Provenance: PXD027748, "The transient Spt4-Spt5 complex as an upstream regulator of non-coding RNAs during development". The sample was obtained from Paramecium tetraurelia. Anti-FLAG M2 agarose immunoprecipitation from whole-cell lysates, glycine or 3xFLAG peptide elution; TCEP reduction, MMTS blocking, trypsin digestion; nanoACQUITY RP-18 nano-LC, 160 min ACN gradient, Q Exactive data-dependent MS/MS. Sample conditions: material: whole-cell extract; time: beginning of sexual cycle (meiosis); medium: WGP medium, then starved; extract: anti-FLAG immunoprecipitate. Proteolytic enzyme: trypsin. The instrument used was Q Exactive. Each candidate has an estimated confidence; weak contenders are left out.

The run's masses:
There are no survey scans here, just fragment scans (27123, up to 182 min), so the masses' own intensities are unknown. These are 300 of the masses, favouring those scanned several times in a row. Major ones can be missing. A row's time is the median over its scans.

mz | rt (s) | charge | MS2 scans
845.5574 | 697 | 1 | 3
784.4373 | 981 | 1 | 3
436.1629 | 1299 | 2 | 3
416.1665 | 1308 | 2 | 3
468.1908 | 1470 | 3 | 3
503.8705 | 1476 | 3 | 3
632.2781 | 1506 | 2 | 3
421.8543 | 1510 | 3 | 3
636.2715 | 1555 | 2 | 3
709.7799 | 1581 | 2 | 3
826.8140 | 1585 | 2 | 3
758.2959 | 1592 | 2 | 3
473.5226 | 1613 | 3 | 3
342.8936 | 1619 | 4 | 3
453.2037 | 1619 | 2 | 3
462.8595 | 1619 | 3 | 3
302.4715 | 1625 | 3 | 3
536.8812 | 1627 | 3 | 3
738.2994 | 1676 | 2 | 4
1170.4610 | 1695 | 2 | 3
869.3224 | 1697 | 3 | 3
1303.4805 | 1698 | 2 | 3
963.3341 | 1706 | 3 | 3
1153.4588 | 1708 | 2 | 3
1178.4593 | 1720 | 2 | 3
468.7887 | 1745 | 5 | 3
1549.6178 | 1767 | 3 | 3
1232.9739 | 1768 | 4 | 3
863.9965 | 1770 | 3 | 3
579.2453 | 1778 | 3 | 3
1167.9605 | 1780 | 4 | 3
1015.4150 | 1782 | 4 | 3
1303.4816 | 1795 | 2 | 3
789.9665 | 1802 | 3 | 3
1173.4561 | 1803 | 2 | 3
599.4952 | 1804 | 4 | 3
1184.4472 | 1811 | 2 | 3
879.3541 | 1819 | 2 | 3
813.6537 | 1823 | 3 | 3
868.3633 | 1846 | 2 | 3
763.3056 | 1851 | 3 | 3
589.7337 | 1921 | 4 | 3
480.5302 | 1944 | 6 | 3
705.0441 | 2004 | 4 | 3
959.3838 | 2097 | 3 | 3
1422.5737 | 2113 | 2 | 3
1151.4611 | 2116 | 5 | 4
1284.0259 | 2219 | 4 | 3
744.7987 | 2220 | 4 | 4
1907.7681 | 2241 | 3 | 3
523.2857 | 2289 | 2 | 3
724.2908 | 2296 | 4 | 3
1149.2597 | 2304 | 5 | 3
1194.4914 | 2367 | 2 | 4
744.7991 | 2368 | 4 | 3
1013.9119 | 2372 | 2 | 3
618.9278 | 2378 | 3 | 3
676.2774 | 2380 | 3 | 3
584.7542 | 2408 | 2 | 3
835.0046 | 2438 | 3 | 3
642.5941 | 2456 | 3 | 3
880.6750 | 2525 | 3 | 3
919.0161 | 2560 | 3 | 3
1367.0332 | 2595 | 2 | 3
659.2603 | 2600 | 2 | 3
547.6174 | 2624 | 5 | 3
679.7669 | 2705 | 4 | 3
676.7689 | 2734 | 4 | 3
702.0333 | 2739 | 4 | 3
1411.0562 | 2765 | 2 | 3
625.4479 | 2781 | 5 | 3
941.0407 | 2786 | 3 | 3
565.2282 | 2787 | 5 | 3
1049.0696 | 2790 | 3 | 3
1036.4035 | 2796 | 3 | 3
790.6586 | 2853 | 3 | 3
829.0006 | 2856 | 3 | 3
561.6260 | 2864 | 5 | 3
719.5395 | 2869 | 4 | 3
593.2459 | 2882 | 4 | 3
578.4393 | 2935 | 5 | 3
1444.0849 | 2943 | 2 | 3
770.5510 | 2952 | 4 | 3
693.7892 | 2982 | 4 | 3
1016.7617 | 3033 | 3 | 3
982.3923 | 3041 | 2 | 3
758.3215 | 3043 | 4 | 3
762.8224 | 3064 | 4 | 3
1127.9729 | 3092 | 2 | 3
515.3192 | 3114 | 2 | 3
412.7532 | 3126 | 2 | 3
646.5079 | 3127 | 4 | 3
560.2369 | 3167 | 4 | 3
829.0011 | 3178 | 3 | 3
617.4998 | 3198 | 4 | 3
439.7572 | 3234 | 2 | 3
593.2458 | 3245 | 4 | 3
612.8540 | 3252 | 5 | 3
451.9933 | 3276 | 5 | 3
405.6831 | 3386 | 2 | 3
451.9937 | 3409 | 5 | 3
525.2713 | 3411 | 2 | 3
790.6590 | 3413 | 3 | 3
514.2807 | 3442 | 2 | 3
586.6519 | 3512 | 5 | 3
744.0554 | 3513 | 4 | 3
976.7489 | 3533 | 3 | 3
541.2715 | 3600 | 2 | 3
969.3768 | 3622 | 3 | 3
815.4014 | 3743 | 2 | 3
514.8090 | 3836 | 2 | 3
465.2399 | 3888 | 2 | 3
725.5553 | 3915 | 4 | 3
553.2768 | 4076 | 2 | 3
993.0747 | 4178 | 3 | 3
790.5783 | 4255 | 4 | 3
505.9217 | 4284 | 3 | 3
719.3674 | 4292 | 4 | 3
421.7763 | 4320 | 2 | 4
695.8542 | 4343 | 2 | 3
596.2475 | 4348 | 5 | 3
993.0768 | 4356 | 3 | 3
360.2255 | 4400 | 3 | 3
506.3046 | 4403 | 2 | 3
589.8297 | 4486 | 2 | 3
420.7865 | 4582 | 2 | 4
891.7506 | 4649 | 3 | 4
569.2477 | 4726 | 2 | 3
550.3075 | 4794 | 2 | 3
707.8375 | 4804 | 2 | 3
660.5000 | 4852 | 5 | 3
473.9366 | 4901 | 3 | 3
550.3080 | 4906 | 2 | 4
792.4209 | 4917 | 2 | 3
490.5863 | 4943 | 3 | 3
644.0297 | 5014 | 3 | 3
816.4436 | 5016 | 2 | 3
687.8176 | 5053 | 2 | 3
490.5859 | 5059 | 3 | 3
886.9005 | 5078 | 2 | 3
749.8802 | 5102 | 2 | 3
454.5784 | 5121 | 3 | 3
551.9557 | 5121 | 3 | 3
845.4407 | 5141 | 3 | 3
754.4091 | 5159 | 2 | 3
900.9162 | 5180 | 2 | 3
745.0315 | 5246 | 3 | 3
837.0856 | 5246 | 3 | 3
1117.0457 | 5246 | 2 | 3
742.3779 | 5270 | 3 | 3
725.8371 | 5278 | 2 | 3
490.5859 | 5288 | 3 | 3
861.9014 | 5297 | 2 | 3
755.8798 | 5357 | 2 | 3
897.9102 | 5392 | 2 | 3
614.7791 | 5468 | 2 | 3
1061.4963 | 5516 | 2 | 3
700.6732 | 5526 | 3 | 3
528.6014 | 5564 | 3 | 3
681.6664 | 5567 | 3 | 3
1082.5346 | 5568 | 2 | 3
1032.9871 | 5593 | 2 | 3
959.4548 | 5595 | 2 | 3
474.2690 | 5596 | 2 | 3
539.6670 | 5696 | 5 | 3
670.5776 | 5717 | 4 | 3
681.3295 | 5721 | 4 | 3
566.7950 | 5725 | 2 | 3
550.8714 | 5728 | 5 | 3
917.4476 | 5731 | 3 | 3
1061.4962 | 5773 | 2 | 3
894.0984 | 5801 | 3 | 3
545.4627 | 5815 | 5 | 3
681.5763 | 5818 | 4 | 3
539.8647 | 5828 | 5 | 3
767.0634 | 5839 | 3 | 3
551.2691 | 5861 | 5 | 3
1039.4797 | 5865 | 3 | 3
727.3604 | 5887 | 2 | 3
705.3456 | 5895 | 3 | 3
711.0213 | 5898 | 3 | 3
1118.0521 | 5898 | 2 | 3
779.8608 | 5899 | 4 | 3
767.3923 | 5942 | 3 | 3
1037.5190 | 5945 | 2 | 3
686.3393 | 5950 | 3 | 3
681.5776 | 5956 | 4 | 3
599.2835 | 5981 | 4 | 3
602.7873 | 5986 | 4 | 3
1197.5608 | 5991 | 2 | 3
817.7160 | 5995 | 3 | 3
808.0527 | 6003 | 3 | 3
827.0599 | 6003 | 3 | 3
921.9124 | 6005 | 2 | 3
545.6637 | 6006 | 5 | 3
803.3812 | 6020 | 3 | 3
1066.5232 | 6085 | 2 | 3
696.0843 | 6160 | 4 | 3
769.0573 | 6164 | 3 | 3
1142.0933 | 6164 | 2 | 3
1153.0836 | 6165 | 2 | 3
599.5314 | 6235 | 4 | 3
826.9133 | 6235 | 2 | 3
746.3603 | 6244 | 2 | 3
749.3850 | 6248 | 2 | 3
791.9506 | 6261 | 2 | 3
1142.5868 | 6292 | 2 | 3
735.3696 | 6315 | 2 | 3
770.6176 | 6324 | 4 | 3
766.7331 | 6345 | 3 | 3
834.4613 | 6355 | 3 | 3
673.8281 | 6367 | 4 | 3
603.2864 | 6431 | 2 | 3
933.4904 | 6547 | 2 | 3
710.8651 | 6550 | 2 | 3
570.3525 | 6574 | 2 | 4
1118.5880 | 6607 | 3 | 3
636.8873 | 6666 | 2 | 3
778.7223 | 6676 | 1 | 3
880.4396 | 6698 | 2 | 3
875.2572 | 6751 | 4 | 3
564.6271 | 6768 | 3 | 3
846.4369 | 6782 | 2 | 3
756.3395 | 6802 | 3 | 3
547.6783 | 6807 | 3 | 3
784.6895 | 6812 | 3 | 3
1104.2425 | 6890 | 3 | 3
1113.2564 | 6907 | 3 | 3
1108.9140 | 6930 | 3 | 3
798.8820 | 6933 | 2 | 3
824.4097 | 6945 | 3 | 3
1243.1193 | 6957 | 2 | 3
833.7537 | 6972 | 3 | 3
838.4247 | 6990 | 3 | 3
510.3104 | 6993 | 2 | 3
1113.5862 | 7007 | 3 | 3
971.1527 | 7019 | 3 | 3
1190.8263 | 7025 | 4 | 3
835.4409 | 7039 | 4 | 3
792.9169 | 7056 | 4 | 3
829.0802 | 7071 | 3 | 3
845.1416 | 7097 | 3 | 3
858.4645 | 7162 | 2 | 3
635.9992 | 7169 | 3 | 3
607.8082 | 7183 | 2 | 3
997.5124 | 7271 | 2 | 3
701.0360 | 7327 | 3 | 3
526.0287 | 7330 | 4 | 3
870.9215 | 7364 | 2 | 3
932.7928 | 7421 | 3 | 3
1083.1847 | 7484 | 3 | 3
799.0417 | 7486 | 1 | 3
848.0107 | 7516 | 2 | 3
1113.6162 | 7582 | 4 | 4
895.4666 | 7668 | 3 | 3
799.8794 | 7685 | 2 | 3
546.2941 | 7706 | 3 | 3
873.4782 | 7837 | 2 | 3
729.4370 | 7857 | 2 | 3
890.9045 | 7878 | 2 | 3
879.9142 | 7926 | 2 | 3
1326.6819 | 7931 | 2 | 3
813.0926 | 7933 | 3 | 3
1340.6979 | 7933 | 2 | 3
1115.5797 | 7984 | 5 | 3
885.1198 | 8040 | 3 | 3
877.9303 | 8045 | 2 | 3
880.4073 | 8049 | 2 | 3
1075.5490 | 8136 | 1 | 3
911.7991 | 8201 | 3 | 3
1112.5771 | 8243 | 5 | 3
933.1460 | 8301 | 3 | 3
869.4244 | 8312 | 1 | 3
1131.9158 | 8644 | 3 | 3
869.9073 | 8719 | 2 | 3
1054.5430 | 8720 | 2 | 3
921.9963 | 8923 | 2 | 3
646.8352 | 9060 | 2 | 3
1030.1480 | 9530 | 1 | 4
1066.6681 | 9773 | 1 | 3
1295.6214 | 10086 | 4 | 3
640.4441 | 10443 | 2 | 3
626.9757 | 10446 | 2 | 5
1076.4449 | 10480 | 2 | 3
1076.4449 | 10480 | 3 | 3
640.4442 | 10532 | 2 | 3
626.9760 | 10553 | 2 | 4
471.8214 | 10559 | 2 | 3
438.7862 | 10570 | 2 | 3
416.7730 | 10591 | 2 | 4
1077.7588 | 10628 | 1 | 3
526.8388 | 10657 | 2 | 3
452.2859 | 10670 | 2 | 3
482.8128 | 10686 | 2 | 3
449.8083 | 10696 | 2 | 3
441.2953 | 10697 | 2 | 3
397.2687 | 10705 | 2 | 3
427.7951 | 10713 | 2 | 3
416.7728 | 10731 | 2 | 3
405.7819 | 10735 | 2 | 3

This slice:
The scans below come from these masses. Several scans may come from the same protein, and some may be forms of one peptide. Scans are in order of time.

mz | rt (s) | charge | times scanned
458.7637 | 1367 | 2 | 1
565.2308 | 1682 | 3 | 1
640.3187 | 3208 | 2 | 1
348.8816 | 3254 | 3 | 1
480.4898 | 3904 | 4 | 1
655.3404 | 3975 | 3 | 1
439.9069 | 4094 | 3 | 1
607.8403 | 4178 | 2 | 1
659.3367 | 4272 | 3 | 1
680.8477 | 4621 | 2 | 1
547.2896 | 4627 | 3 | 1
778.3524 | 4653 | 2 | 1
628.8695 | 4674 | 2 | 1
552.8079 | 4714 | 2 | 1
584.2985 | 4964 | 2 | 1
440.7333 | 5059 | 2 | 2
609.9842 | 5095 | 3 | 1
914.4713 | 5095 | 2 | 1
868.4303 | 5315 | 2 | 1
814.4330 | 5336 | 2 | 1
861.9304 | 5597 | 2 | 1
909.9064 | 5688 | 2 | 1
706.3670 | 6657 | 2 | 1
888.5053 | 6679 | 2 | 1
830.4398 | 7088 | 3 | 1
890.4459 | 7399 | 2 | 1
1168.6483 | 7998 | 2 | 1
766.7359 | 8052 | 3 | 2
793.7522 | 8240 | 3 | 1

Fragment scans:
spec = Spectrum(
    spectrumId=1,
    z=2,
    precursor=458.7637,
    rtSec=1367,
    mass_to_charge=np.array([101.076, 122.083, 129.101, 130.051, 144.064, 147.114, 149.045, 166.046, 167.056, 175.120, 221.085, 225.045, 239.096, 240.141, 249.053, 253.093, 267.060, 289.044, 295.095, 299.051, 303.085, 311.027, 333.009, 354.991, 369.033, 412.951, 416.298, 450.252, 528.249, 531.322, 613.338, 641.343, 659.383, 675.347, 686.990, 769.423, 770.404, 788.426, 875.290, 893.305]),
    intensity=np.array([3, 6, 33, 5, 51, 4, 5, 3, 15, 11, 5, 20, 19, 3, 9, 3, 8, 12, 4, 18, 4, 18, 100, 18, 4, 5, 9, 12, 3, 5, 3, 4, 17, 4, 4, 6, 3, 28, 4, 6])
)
Matched peaks: 175.120 = y1, 416.298 = y3, 450.252 = precursor-17^2, 531.322 = y4, 659.383 = y5, 788.426 = y6
Peptide: KEQDIKR, very likely

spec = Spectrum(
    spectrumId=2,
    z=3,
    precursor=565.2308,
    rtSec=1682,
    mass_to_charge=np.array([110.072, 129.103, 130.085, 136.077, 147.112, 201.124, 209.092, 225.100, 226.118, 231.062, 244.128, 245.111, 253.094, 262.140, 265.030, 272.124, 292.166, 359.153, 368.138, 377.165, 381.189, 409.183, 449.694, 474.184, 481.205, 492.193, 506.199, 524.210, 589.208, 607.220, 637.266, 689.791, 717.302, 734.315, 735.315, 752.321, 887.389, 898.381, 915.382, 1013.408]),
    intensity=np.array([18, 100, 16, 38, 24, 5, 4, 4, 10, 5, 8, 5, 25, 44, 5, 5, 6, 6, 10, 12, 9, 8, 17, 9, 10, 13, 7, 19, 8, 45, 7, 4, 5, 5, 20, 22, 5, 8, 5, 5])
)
Matched peaks: none
Peptide: no peptide assigned

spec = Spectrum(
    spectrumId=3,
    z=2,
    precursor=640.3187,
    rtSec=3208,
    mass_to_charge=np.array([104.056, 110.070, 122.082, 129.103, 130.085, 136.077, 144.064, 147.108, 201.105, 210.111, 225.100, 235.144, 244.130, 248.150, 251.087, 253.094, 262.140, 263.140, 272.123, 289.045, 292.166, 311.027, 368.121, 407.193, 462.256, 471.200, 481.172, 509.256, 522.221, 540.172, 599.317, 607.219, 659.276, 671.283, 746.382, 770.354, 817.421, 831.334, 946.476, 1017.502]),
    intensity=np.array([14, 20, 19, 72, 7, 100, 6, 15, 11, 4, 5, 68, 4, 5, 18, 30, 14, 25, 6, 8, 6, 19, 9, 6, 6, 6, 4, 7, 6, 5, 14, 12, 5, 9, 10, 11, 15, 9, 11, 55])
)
Matched peaks: 110.070 = H immonium, 129.103 = y1-18, 130.085 = y1-17, 136.077 = Y immonium, 225.100 = HD-28 internal, 235.144 = a2, 253.094 = HD internal, 263.140 = b2, 272.123 = AEA internal, 462.256 = y4, 471.200 = AFHD internal, 509.256 = y9^2, 599.317 = y5, 746.382 = y6, 817.421 = y7, 946.476 = y8, 1017.502 = y9
Peptide: YVAEAFHDVTK, near certain
Protein: aspartate transaminase (GSPATT00011477001, A0CYK9)

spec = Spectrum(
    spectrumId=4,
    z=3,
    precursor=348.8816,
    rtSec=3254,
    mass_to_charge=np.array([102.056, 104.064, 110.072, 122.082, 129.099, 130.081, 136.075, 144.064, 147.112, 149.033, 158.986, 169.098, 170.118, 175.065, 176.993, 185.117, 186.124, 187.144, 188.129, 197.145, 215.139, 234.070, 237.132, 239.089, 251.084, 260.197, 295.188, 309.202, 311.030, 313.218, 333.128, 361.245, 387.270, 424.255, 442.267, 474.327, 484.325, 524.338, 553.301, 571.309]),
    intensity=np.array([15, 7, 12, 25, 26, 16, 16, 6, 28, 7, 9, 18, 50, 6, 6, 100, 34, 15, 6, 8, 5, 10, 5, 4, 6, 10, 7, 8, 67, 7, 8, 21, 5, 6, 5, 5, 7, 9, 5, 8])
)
Matched peaks: 102.056 = E immonium, 147.112 = y1, 260.197 = y2, 361.245 = y3, 424.255 = b4-18, 442.267 = b4, 474.327 = y4, 553.301 = b5-18, 571.309 = b5
Peptide: KALEEITLK, near certain
Protein: Chromosome undetermined scaffold_10, whole genome shotgun sequence (GSPATT00004325001, A0BCG4)

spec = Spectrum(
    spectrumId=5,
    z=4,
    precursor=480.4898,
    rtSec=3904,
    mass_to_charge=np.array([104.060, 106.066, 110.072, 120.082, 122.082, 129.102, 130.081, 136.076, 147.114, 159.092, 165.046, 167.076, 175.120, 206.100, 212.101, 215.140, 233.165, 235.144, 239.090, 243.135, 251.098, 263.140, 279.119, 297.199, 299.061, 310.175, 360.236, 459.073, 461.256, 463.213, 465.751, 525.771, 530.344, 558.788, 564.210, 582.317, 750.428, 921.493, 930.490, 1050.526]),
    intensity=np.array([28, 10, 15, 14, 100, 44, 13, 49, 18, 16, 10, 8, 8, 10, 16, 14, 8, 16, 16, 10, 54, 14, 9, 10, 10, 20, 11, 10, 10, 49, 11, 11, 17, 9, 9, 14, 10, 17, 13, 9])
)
Matched peaks: 110.072 = H immonium, 129.102 = y1-18, 136.076 = Y immonium, 147.114 = y1, 159.092 = W immonium, 235.144 = a2, 263.140 = b2, 465.751 = y8^2, 558.788 = y9^2, 930.490 = y8
Peptide: VYMPNPTWPNHHNIAK, very likely
Protein: aspartate transaminase (GSPATT00011477001, A0CYK9)

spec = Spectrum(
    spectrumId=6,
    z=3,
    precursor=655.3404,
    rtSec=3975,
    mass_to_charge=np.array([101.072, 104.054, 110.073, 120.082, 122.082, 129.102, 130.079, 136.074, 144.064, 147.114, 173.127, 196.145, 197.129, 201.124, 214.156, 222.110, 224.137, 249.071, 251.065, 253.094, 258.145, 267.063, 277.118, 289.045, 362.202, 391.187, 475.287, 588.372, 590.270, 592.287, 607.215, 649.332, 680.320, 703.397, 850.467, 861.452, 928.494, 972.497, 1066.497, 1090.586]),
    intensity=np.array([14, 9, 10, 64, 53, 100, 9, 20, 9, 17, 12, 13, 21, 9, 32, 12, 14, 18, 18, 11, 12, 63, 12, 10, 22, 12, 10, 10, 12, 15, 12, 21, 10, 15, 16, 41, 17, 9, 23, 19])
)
Matched peaks: 101.072 = a1, 120.082 = F immonium, 129.102 = y1-18, 147.114 = y1, 214.156 = a2, 224.137 = b2-18, 258.145 = y2-17, 362.202 = y3, 475.287 = y4, 588.372 = y5, 649.332 = precursor-18^3, 680.320 = b12-17^2, 703.397 = y6, 972.497 = y9-17, 1090.586 = y10
Peptide: QLFENNKTQSADILSQK, very likely
Protein: Uncharacterized protein (GSPATT00037951001, A0CFE5)

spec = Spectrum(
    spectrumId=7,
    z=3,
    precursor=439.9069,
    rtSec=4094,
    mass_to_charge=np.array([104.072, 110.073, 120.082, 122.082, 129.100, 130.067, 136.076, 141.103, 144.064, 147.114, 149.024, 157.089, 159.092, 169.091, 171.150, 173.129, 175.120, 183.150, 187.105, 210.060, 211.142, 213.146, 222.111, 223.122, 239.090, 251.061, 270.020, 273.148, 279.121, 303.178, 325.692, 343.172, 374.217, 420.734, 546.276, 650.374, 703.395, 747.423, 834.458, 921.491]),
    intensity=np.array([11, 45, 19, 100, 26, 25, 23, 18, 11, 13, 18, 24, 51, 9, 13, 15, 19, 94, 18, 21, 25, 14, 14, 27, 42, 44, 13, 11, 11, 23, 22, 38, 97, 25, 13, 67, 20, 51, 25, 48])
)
Matched peaks: 110.073 = H immonium, 159.092 = W immonium, 175.120 = y1, 183.150 = a2, 211.142 = b2, 303.178 = y3, 325.692 = y6^2, 374.217 = y7^2, 650.374 = y6, 747.423 = y7, 834.458 = y8, 921.491 = y9
Peptide: PLWSSPPLHGAR, near certain
Protein: aspartate transaminase (GSPATT00011477001, A0CYK9)

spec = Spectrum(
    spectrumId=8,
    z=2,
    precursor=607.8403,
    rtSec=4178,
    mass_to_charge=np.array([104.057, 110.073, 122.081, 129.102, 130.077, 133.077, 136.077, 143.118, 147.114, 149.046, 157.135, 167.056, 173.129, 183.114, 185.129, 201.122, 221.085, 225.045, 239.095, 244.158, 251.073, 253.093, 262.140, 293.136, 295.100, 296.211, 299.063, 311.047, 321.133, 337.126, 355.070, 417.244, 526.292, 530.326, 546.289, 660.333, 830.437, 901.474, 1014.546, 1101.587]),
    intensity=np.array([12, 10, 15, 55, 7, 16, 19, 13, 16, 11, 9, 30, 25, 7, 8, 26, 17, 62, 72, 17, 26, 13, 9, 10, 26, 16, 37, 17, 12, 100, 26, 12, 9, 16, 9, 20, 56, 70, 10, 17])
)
Matched peaks: 129.102 = y1-18, 147.114 = y1, 173.129 = a2, 183.114 = b2-18, 201.122 = b2, 417.244 = y4, 546.289 = y5, 660.333 = y6, 830.437 = y8, 901.474 = y9, 1014.546 = y10, 1101.587 = y11
Peptide: ISIAGLNEGNVK, near certain
Protein: aspartate transaminase (GSPATT00011477001, A0CYK9)

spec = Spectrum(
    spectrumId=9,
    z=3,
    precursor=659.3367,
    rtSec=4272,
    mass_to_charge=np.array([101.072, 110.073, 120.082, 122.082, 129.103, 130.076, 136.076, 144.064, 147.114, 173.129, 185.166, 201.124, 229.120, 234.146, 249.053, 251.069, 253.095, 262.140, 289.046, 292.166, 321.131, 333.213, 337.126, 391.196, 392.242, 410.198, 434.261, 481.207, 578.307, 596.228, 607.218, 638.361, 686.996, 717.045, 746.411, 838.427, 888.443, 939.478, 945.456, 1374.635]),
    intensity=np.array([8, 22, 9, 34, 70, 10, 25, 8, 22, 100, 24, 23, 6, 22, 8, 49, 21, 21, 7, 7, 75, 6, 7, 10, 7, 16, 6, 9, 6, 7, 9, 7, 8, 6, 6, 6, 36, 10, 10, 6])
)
Matched peaks: 110.073 = H immonium, 120.082 = F immonium, 129.103 = y1-18, 147.114 = y1, 173.129 = a2, 201.124 = b2, 234.146 = y2, 333.213 = y3, 434.261 = y4, 481.207 = DDLH internal, 638.361 = y6, 838.427 = y8, 888.443 = y16^2, 939.478 = y9
Peptide: TVDDLHDKLTAEGFTVSK, very likely
Protein: RNA helicase (GSPATT00007233001, A0CE04)

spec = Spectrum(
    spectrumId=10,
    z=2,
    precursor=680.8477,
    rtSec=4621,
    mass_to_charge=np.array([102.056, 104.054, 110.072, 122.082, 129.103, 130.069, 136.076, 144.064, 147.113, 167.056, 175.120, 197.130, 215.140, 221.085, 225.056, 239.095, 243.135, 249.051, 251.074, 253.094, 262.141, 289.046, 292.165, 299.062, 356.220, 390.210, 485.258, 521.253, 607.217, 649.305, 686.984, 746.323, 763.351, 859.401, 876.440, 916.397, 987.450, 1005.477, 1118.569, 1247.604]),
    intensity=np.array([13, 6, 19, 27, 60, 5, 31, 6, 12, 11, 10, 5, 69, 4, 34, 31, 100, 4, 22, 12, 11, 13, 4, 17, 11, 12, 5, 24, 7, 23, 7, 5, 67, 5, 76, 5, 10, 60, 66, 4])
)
Matched peaks: 102.056 = E immonium, 104.054 = M immonium, 175.120 = y1, 215.140 = a2, 243.135 = b2, 356.220 = b3, 390.210 = y3, 485.258 = b4, 521.253 = y4, 649.305 = y5, 746.323 = y6-17, 763.351 = y6, 859.401 = y7-17, 876.440 = y7, 987.450 = y8-18, 1005.477 = y8, 1118.569 = y9, 1247.604 = y10
Peptide: LELELNQMNTR, near certain
Protein: Uncharacterized protein (GSPATT00037951001, A0CFE5)

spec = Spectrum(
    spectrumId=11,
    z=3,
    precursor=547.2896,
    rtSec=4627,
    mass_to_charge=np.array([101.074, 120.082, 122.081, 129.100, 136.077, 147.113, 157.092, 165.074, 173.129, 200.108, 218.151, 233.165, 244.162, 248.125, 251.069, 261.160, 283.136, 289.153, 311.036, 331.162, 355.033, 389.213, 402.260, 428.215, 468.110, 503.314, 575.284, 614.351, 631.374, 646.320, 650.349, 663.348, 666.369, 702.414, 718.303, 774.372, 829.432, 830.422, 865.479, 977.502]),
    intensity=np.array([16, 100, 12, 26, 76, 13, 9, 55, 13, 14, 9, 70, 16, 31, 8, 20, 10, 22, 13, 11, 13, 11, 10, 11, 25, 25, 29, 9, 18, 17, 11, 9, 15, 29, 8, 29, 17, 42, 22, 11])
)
Matched peaks: 120.082 = F immonium, 136.077 = Y immonium, 147.113 = y1, 218.151 = y2, 331.162 = b3, 428.215 = b4, 503.314 = y5, 575.284 = b5, 614.351 = y6-17, 631.374 = y6, 646.320 = b6, 702.414 = y7, 774.372 = b7, 865.479 = y8
Peptide: KSDPFAQYAQTIAAK at M+1, very likely
Protein: KOW domain-containing protein (GSPATT00017281001, A0DIQ7)

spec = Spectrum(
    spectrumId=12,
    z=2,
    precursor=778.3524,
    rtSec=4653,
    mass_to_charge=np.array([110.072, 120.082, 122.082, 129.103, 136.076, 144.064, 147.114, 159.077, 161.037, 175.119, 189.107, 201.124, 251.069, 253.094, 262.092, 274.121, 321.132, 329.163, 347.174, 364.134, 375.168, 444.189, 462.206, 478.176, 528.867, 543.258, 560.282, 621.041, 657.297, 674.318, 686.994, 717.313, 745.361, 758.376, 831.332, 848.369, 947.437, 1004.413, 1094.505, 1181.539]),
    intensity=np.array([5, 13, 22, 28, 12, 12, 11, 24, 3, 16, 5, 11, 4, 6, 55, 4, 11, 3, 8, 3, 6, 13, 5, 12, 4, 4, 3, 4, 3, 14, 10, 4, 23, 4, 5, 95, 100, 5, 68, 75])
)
Matched peaks: 120.082 = F immonium, 159.077 = b2, 161.037 = GC internal, 175.119 = y1, 201.124 = LS internal, 274.121 = GCL internal, 347.174 = a4, 375.168 = b4, 444.189 = b5-18, 462.206 = b5, 543.258 = y4-17, 560.282 = y4, 657.297 = y5-17, 674.318 = y5, 745.361 = y6, 848.369 = y7, 947.437 = y8, 1094.505 = y9, 1181.539 = y10
Peptide: TGCLSFVCANQQER, near certain
Protein: aspartate transaminase (GSPATT00011477001, A0CYK9)

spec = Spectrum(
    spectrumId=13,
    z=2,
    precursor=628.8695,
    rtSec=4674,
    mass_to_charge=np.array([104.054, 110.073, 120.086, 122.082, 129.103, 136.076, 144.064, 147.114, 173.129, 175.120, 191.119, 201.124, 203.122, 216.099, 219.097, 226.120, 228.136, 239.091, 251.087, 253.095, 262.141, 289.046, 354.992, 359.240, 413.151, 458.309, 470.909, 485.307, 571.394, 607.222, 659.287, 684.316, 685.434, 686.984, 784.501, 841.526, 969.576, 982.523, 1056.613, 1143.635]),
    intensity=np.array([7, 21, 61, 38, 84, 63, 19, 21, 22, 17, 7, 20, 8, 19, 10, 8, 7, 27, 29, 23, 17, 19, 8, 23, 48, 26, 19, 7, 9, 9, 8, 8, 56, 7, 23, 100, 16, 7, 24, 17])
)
Matched peaks: 173.129 = a2, 175.120 = y1, 201.124 = b2, 359.240 = y3, 458.309 = y4, 571.394 = y5, 685.434 = y6, 784.501 = y7, 841.526 = y8, 969.576 = y9, 1056.613 = y10, 1143.635 = y11
Peptide: LSSQGVNLVALR, near certain
Protein: D-lactate dehydrogenase (GSPATT00008304001, A0CM08)

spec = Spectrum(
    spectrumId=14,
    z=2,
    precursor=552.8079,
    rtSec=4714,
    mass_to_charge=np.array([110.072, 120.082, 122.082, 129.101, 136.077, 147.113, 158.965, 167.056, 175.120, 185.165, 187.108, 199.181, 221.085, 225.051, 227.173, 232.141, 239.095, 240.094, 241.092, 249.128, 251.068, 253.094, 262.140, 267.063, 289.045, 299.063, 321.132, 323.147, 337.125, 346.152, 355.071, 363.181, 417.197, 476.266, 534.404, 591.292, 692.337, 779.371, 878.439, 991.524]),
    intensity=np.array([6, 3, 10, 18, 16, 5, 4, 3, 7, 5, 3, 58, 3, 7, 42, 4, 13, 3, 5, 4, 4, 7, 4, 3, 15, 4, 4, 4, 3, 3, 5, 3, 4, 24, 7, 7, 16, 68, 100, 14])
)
Matched peaks: 175.120 = y1, 187.108 = VS internal, 199.181 = a2, 227.173 = b2, 232.141 = y2, 346.152 = y3-17, 363.181 = y3, 417.197 = STDL internal, 476.266 = y4, 591.292 = y5, 692.337 = y6, 779.371 = y7, 878.439 = y8, 991.524 = y9
Peptide: ILVSTDLMGR, near certain
Protein: RNA helicase (GSPATT00007233001, A0CE04)

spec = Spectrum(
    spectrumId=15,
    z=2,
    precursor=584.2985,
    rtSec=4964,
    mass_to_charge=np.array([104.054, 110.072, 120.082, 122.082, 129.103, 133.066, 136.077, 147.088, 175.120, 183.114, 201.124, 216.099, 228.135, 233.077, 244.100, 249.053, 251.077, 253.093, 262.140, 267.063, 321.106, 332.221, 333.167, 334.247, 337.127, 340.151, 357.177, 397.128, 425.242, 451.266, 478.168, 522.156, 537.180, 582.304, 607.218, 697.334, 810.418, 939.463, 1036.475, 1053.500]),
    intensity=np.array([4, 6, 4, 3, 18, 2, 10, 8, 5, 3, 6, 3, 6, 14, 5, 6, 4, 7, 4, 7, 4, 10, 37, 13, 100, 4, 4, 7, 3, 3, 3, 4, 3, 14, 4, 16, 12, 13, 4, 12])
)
Matched peaks: 104.054 = M immonium, 136.077 = Y immonium, 175.120 = y1, 228.135 = b2, 340.151 = b3-17, 357.177 = b3, 451.266 = y3, 582.304 = y4, 697.334 = y5, 810.418 = y6, 939.463 = y7, 1036.475 = y8-17, 1053.500 = y8
Peptide: INELDMIYR at M+1, near certain
Protein: Uncharacterized protein (GSPATT00037951001, A0CFE5)

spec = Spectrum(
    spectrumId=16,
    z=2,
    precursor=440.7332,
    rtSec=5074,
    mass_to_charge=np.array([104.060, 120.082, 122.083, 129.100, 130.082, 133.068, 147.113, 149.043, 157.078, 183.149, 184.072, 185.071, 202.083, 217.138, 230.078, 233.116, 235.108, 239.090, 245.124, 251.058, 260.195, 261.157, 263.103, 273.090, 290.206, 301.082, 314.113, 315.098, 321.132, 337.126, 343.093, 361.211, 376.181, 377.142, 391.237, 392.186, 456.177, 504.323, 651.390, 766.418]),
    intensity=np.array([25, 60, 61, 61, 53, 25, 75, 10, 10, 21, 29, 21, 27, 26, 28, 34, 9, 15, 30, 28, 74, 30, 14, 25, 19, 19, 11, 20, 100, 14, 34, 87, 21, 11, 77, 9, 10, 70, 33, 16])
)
Matched peaks: 120.082 = F immonium, 147.113 = y1, 202.083 = a2, 230.078 = b2, 260.195 = y2, 377.142 = b3, 391.237 = y3, 504.323 = y4, 651.390 = y5, 766.418 = y6
Peptide: NDFLMLK, near certain
Protein: Chromosome undetermined scaffold_10, whole genome shotgun sequence (GSPATT00004325001, A0BCG4)

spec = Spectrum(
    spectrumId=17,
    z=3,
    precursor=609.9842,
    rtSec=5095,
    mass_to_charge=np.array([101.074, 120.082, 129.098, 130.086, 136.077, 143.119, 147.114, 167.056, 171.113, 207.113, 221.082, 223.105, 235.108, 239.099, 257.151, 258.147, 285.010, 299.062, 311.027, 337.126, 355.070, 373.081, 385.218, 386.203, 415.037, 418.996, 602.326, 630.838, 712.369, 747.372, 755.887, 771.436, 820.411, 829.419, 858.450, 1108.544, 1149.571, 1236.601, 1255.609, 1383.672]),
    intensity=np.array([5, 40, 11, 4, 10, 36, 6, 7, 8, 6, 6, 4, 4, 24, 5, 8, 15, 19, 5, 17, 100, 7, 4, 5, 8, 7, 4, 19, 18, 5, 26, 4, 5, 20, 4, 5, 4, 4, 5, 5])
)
Matched peaks: 120.082 = F immonium, 130.086 = y1-17, 136.077 = Y immonium, 143.119 = a2, 147.114 = y1, 171.113 = b2, 207.113 = FS-28 internal, 235.108 = FS internal, 258.147 = y2-17, 385.218 = y3-18, 386.203 = y3-17, 602.326 = y10^2, 630.838 = y11^2, 712.369 = y12^2, 747.372 = y13-17^2, 755.887 = y13^2, 771.436 = y7, 820.411 = y14-18^2, 829.419 = y14^2
Peptide: GIFSYGFERPSAIQQK, very likely
Protein: RNA helicase (GSPATT00007233001, A0CE04)

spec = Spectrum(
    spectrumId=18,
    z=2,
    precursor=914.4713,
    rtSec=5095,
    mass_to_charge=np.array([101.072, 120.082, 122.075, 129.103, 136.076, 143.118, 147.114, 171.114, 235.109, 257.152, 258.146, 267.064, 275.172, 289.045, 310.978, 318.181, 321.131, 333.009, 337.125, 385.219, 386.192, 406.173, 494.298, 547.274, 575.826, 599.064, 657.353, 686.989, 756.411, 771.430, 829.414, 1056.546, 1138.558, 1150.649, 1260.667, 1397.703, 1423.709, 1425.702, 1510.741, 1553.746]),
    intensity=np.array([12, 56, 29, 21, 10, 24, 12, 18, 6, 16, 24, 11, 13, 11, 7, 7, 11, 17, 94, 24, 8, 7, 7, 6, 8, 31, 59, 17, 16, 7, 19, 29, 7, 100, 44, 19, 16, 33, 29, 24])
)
Same neutral mass as scan 17, in a different charge state and at about the same time. Shared peaks include scan 17's b2, y1, y7 and y14^2.
Matched peaks: 120.082 = F immonium, 129.103 = y1-18, 136.076 = Y immonium, 143.118 = a2, 147.114 = y1, 171.114 = b2, 258.146 = y2-17, 275.172 = y2, 318.181 = b3, 385.219 = y3-18, 657.353 = y6-17, 771.430 = y7, 829.414 = y14^2, 1260.667 = y11, 1397.703 = a13, 1423.709 = y12, 1425.702 = b13, 1510.741 = y13, 1553.746 = b14
Peptide: GIFSYGFERPSAIQQK, near certain
Protein: RNA helicase (GSPATT00007233001, A0CE04)

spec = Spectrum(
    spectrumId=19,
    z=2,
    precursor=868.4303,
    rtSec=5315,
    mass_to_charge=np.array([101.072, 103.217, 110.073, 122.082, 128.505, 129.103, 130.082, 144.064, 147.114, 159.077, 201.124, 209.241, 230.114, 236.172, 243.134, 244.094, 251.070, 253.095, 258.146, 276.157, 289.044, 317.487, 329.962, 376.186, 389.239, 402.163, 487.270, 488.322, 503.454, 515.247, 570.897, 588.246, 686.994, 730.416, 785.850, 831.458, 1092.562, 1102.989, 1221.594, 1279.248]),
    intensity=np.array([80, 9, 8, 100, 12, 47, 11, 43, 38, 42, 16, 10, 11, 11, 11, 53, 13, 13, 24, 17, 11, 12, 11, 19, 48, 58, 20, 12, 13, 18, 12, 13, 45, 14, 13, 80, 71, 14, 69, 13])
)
Matched peaks: 101.072 = Q immonium, 129.103 = y1-18, 147.114 = y1, 159.077 = b2, 243.134 = LE internal, 244.094 = QD internal, 258.146 = y2-18, 276.157 = y2, 389.239 = y3, 402.163 = b4, 515.247 = b5, 730.416 = y6, 831.458 = y7, 1092.562 = y9, 1221.594 = y10
Peptide: SAQDLENFTNQVIEK, near certain
Protein: Small ribosomal subunit protein uS10 (GSPATT00004591001, A0BD80)

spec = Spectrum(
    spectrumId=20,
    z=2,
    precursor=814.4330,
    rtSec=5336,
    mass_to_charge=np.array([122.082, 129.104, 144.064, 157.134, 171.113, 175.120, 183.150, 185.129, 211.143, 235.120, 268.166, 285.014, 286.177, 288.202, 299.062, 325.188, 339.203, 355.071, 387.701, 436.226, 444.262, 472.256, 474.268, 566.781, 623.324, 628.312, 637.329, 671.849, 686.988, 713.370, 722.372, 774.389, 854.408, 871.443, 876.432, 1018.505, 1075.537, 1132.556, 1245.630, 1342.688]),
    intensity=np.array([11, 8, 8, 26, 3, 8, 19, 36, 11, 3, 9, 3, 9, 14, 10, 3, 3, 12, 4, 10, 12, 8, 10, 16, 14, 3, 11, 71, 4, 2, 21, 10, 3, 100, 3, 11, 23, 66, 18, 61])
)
Matched peaks: 157.134 = a2, 171.113 = LG internal, 175.120 = y1, 183.150 = PL-28 internal, 185.129 = b2, 211.143 = PL internal, 235.120 = PH internal, 268.166 = b3-18, 286.177 = b3, 288.202 = y2, 325.188 = PLGG internal, 436.226 = y7^2, 472.256 = PLGGF internal, 474.268 = y4, 566.781 = y10^2, 623.324 = y11^2, 637.329 = y5, 671.849 = y12^2, 713.370 = y13-18^2, 722.372 = y13^2, 774.389 = y6, 854.408 = y7-17, 871.443 = y7, 1018.505 = y8, 1075.537 = y9, 1132.556 = y10, 1245.630 = y11, 1342.688 = y12
Peptide: AITPLGGFPHYGEIR, near certain
Protein: Chromosome undetermined scaffold_10, whole genome shotgun sequence (GSPATT00004325001, A0BCG4)

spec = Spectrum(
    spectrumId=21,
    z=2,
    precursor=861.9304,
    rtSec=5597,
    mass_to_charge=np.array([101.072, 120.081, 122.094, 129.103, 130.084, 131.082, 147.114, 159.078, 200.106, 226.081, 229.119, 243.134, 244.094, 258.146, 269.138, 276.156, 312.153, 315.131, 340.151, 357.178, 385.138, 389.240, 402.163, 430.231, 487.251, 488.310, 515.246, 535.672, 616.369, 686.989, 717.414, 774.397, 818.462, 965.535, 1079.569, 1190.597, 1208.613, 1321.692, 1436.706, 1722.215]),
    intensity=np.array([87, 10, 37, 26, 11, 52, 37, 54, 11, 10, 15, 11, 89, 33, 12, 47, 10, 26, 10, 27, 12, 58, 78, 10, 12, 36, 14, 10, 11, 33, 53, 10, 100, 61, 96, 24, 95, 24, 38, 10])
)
Matched peaks: 101.072 = Q immonium, 120.081 = F immonium, 129.103 = y1-18, 130.084 = y1-17, 131.082 = a2, 147.114 = y1, 159.078 = b2, 229.119 = DL internal, 243.134 = LE internal, 244.094 = QD internal, 258.146 = y2-18, 276.156 = y2, 315.131 = AQD internal, 357.178 = QDL internal, 385.138 = b4-17, 389.240 = y3, 402.163 = b4, 430.231 = TTQV internal, 487.251 = a5, 488.310 = y4, 515.246 = b5, 616.369 = y5, 717.414 = y6, 774.397 = y13-17^2, 818.462 = y7, 965.535 = y8, 1079.569 = y9, 1190.597 = y10-18, 1208.613 = y10, 1321.692 = y11, 1436.706 = y12
Peptide: SAQDLENFTTQVIEK, near certain
Protein: a variant or close relative of Small ribosomal subunit protein uS10 (GSPATT00004591001, A0BD80)

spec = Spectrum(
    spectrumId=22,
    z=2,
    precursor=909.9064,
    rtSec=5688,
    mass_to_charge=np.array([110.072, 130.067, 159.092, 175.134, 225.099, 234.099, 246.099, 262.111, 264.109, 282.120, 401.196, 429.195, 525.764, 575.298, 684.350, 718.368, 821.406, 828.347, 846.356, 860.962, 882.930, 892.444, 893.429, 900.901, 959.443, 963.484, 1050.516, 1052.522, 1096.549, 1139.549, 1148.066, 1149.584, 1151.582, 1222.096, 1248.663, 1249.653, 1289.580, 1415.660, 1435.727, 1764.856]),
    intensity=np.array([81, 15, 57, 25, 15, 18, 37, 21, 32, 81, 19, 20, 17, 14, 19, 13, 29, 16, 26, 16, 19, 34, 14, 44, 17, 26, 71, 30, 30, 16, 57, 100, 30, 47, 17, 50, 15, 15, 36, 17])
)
Matched peaks: none
Peptide: unidentified

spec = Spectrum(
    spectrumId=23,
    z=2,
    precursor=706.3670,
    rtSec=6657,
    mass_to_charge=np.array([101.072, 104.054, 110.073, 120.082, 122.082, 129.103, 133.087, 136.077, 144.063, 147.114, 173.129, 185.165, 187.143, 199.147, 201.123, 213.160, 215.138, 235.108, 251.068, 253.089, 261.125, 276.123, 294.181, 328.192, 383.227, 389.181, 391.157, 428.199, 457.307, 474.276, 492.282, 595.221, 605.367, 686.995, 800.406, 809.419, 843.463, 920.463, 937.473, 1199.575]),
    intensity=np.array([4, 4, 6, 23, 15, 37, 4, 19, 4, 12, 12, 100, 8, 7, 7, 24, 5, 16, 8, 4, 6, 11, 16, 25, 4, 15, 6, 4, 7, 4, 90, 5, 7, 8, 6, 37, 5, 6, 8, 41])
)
Matched peaks: 101.072 = Q immonium, 120.082 = F immonium, 129.103 = y1-18, 147.114 = y1, 185.165 = a2, 187.143 = TL-28 internal, 213.160 = b2, 215.138 = TL internal, 294.181 = y2, 328.192 = b3, 474.276 = y4-18, 492.282 = y4, 605.367 = y5, 809.419 = y7, 920.463 = b8, 937.473 = y8, 1199.575 = y10
Peptide: VIDFQCTLPTFK, near certain
Protein: Small ribosomal subunit protein uS10 (GSPATT00004591001, A0BD80)

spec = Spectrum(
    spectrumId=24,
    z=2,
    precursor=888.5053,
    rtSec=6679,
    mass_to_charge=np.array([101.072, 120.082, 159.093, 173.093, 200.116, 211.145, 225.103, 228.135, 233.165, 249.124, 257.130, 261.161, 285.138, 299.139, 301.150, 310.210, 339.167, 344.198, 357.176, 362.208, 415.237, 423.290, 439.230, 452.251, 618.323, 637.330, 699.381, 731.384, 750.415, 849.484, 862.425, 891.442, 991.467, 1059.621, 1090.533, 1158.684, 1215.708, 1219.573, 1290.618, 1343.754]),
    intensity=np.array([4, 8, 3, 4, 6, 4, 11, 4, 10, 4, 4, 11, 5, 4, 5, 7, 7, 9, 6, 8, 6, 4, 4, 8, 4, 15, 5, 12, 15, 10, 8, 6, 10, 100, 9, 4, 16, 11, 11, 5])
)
Matched peaks: 101.072 = Q immonium, 120.082 = F immonium, 173.093 = TA internal, 211.145 = PI internal, 233.165 = a2, 249.124 = FT internal, 261.161 = b2, 301.150 = TAQ internal, 310.210 = VPI internal, 344.198 = b3-18, 362.208 = b3, 415.237 = b4-18, 452.251 = y4, 618.323 = b6, 637.330 = y6, 699.381 = b7-18, 750.415 = y7, 849.484 = y8, 1059.621 = y10, 1158.684 = y11, 1215.708 = y12
Peptide: LFTAQGVPIVLGQSFAK, near certain
Protein: aspartate transaminase (GSPATT00011477001, A0CYK9)

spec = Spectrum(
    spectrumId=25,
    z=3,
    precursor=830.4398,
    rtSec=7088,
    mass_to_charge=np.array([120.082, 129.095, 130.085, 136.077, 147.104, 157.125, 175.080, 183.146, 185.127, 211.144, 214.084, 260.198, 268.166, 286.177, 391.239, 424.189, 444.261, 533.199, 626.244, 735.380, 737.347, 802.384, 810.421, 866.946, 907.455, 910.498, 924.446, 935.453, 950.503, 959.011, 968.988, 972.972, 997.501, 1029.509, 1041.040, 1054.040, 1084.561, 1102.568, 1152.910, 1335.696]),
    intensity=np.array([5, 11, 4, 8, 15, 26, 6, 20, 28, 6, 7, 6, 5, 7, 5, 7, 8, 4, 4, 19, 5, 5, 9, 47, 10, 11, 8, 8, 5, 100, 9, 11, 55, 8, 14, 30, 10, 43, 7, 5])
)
Compared with scan 20, this peptide measures about 861.45 Da heavier. The peaks in common include scan 20's b2 and b3. Moved by the same mass, divided by the ion's charge: that scan's y4 to 1335.696 (y11 here), y7^2 to 866.946 (y14^2 here), y10^2 to 997.501 (y17^2 here), y11^2 to 1054.040 (y18^2 here), y12^2 to 1102.568 (y19^2 here).
Matched peaks: 120.082 = F immonium, 130.085 = y1-17, 136.077 = Y immonium, 185.127 = b2, 211.144 = PL internal, 260.198 = y2, 268.166 = b3-18, 286.177 = b3, 391.239 = y3, 735.380 = y19^3, 866.946 = y14^2, 968.988 = y16^2, 997.501 = y17^2, 1041.040 = b19-18^2, 1054.040 = y18^2, 1102.568 = y19^2, 1335.696 = y11
Peptide: AITPLGGFPHYGEIRNDFLMLK, very likely
Protein: Chromosome undetermined scaffold_10, whole genome shotgun sequence (GSPATT00004325001, A0BCG4)

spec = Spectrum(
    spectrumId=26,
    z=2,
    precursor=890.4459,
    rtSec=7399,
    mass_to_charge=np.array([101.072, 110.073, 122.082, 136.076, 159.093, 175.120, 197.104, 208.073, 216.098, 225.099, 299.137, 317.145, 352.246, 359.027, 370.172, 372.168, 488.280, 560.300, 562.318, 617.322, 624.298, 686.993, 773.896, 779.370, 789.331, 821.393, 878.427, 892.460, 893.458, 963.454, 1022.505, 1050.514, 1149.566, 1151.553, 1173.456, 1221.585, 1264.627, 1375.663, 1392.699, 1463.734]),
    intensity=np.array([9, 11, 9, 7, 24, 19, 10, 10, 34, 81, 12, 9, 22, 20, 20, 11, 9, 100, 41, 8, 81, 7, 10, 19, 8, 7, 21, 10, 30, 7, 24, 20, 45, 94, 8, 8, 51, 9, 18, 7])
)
Matched peaks: 136.076 = Y immonium, 175.120 = y1, 216.098 = b2, 299.137 = b3-18, 317.145 = b3, 370.172 = b4-18, 488.280 = y4, 617.322 = y5, 773.896 = y13-18^2, 893.458 = y7, 1022.505 = y8, 1151.553 = y9, 1264.627 = y10, 1375.663 = y11-17, 1392.699 = y11, 1463.734 = y12
Peptide: SQTAQIEEYIEELAR, near certain
Protein: Uncharacterized protein (GSPATT00037951001, A0CFE5)

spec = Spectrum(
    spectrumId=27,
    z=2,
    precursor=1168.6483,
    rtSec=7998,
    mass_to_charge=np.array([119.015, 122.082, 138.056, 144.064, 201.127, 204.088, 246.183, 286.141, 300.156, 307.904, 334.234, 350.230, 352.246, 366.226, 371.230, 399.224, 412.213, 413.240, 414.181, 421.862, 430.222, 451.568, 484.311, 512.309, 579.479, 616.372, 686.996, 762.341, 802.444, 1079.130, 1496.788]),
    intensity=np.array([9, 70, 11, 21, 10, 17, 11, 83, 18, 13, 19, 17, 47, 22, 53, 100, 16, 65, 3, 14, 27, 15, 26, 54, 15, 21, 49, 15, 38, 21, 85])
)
Matched peaks: 246.183 = y2, 286.141 = b3, 300.156 = ADI internal, 371.230 = a4, 399.224 = b4, 413.240 = ADII internal, 484.311 = a5, 512.309 = b5, 616.372 = y5, 802.444 = y6, 1496.788 = y12
Peptide: VADIILNTPELNQLWLQEVK, very likely
Protein: aspartate transaminase (GSPATT00011477001, A0CYK9)

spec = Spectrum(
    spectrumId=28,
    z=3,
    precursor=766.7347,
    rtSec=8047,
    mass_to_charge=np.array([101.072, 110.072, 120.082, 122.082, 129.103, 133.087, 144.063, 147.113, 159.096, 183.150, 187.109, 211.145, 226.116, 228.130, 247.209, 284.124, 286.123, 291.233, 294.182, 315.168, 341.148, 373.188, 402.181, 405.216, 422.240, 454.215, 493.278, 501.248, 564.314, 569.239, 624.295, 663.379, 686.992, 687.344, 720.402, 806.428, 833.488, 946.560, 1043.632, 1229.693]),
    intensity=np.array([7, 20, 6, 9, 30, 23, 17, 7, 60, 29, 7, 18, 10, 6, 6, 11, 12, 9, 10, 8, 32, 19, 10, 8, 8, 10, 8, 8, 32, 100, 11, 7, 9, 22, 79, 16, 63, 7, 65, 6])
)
Matched peaks: 101.072 = Q immonium, 120.082 = F immonium, 129.103 = y1-18, 147.113 = y1, 183.150 = PI-28 internal, 187.109 = b2, 211.145 = PI internal, 284.124 = PAD internal, 286.123 = PMG internal, 294.182 = y2, 315.168 = SQV internal, 341.148 = GPAD internal, 373.188 = b3, 405.216 = y3-17, 422.240 = y3, 454.215 = PMGPA internal, 493.278 = y4, 501.248 = VWSQ internal, 564.314 = y5, 569.239 = PMGPAD internal, 663.379 = y6, 687.344 = b6, 720.402 = y7, 806.428 = y16^2, 833.488 = y8, 946.560 = y9, 1043.632 = y10, 1229.693 = y12
Peptide: SVWSQVPMGPADPILGVAAQFK, near certain
Protein: aspartate transaminase (GSPATT00011477001, A0CYK9)

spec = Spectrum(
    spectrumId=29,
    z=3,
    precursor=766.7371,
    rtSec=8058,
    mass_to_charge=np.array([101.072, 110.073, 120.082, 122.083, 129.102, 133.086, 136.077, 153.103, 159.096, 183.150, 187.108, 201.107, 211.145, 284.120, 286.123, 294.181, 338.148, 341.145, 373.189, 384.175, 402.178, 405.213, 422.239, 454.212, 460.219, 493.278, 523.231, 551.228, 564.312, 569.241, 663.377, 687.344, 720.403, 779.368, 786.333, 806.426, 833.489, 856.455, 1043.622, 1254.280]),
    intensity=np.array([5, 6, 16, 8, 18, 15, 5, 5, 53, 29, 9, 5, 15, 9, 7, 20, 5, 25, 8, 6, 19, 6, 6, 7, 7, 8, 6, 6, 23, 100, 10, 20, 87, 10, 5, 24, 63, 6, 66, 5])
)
The same precursor as scan 28 and at about the same time. The peaks in common include that scan's y3, y4, y5, y6, y7, y8, y10 and y16^2.
Matched peaks: 101.072 = Q immonium, 120.082 = F immonium, 129.102 = y1-18, 183.150 = PI-28 internal, 187.108 = b2, 211.145 = PI internal, 286.123 = PMG internal, 294.181 = y2, 341.145 = GPAD internal, 373.189 = b3, 402.178 = WSQ internal, 405.213 = y3-17, 422.239 = y3, 454.212 = PMGPA internal, 460.219 = b4, 493.278 = y4, 564.312 = y5, 569.241 = PMGPAD internal, 663.377 = y6, 687.344 = b6, 720.403 = y7, 806.426 = y16^2, 833.489 = y8, 1043.622 = y10
Peptide: SVWSQVPMGPADPILGVAAQFK, near certain
Protein: aspartate transaminase (GSPATT00011477001, A0CYK9)

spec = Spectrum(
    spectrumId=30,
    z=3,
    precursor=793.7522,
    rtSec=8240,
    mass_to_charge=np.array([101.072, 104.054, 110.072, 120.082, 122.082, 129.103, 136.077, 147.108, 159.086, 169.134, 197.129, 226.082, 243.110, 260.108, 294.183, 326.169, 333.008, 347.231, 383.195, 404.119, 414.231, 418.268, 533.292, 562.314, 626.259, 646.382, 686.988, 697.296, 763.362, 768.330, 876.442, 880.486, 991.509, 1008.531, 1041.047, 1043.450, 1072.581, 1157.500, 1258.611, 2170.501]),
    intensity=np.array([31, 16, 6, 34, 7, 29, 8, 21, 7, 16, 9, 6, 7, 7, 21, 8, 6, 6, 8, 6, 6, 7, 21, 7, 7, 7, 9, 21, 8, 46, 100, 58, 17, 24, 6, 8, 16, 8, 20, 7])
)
Matched peaks: 101.072 = Q immonium, 120.082 = F immonium, 129.103 = y1-18, 136.077 = Y immonium, 169.134 = PV-28 internal, 197.129 = PV internal, 326.169 = PVE internal, 347.231 = y3, 383.195 = PVEG internal, 418.268 = y4, 533.292 = y5, 646.382 = y6, 763.362 = b6, 876.442 = b7, 880.486 = y8, 991.509 = y9-17, 1008.531 = y9, 1072.581 = b9, 1258.611 = b11
Peptide: KLDNEYLPVEGLQSFIDASIK, near certain
Protein: aspartate transaminase (GSPATT00011477001, A0CYK9)

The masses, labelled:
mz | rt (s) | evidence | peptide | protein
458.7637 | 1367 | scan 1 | KEQDIKR | -
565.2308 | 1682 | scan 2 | no label | -
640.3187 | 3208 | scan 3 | YVAEAFHDVTK | aspartate transaminase (A0CYK9)
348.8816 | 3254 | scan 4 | KALEEITLK | Chromosome undetermined scaffold_10, whole genome shotgun sequence (A0BCG4)
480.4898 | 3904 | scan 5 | VYMPNPTWPNHHNIAK | aspartate transaminase (A0CYK9)
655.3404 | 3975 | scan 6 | QLFENNKTQSADILSQK | Uncharacterized protein (A0CFE5)
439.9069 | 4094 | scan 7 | PLWSSPPLHGAR | aspartate transaminase (A0CYK9)
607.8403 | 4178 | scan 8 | ISIAGLNEGNVK | aspartate transaminase (A0CYK9)
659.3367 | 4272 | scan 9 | TVDDLHDKLTAEGFTVSK | RNA helicase (A0CE04)
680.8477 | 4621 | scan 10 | LELELNQMNTR | Uncharacterized protein (A0CFE5)
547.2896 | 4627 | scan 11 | KSDPFAQYAQTIAAK at M+1 | KOW domain-containing protein (A0DIQ7)
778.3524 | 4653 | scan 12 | TGCLSFVCANQQER | aspartate transaminase (A0CYK9)
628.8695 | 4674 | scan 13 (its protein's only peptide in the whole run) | LSSQGVNLVALR | D-lactate dehydrogenase (A0CM08) (rests on one peptide)
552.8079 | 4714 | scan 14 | ILVSTDLMGR | RNA helicase (A0CE04)
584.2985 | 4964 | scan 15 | INELDMIYR at M+1 | Uncharacterized protein (A0CFE5)
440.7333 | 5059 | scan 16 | NDFLMLK | Chromosome undetermined scaffold_10, whole genome shotgun sequence (A0BCG4)
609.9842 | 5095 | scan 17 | GIFSYGFERPSAIQQK | RNA helicase (A0CE04)
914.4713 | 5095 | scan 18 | GIFSYGFERPSAIQQK | RNA helicase (A0CE04)
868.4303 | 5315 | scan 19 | SAQDLENFTNQVIEK | Small ribosomal subunit protein uS10 (A0BD80)
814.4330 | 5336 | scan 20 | AITPLGGFPHYGEIR | Chromosome undetermined scaffold_10, whole genome shotgun sequence (A0BCG4)
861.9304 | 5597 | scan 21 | SAQDLENFTTQVIEK | a variant or close relative of Small ribosomal subunit protein uS10 (A0BD80)
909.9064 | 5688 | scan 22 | no label | -
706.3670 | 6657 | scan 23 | VIDFQCTLPTFK | Small ribosomal subunit protein uS10 (A0BD80)
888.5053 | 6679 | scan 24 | LFTAQGVPIVLGQSFAK | aspartate transaminase (A0CYK9)
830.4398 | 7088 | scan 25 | AITPLGGFPHYGEIRNDFLMLK | Chromosome undetermined scaffold_10, whole genome shotgun sequence (A0BCG4)
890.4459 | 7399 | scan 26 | SQTAQIEEYIEELAR | Uncharacterized protein (A0CFE5)
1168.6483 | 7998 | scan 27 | VADIILNTPELNQLWLQEVK | aspartate transaminase (A0CYK9)
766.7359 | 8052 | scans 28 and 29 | SVWSQVPMGPADPILGVAAQFK | aspartate transaminase (A0CYK9)
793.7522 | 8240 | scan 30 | KLDNEYLPVEGLQSFIDASIK | aspartate transaminase (A0CYK9)

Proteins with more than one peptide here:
- Scans 3, 5, 7, 8, 12, 24, 27, 28, 29 and 30: 9 peptides of aspartate transaminase (GSPATT00011477001, A0CYK9). These scans cover residues 11-32, 71-91, 135-150, 243-259, 268-281, 294-325 and 388-410 of its 414 residues.
- Scans 4, 16, 20 and 25: 4 peptides of Chromosome undetermined scaffold_10, whole genome shotgun sequence (GSPATT00004325001, A0BCG4). These scans cover residues 303-324 and 348-356 of its 393 residues.
- Scans 6, 10, 15 and 26: 4 peptides of Uncharacterized protein (GSPATT00037951001, A0CFE5). These scans cover residues 123-139, 164-174, 325-333 and 362-376 of its 867 residues.
- Scans 9, 14, 17 and 18: 3 peptides of RNA helicase (GSPATT00007233001, A0CE04). These scans cover residues 31-46, 269-286 and 310-319 of its 395 residues.
- Scans 19, 21 and 23: 3 peptides of Small ribosomal subunit protein uS10 (GSPATT00004591001, A0BD80) or of its close relatives.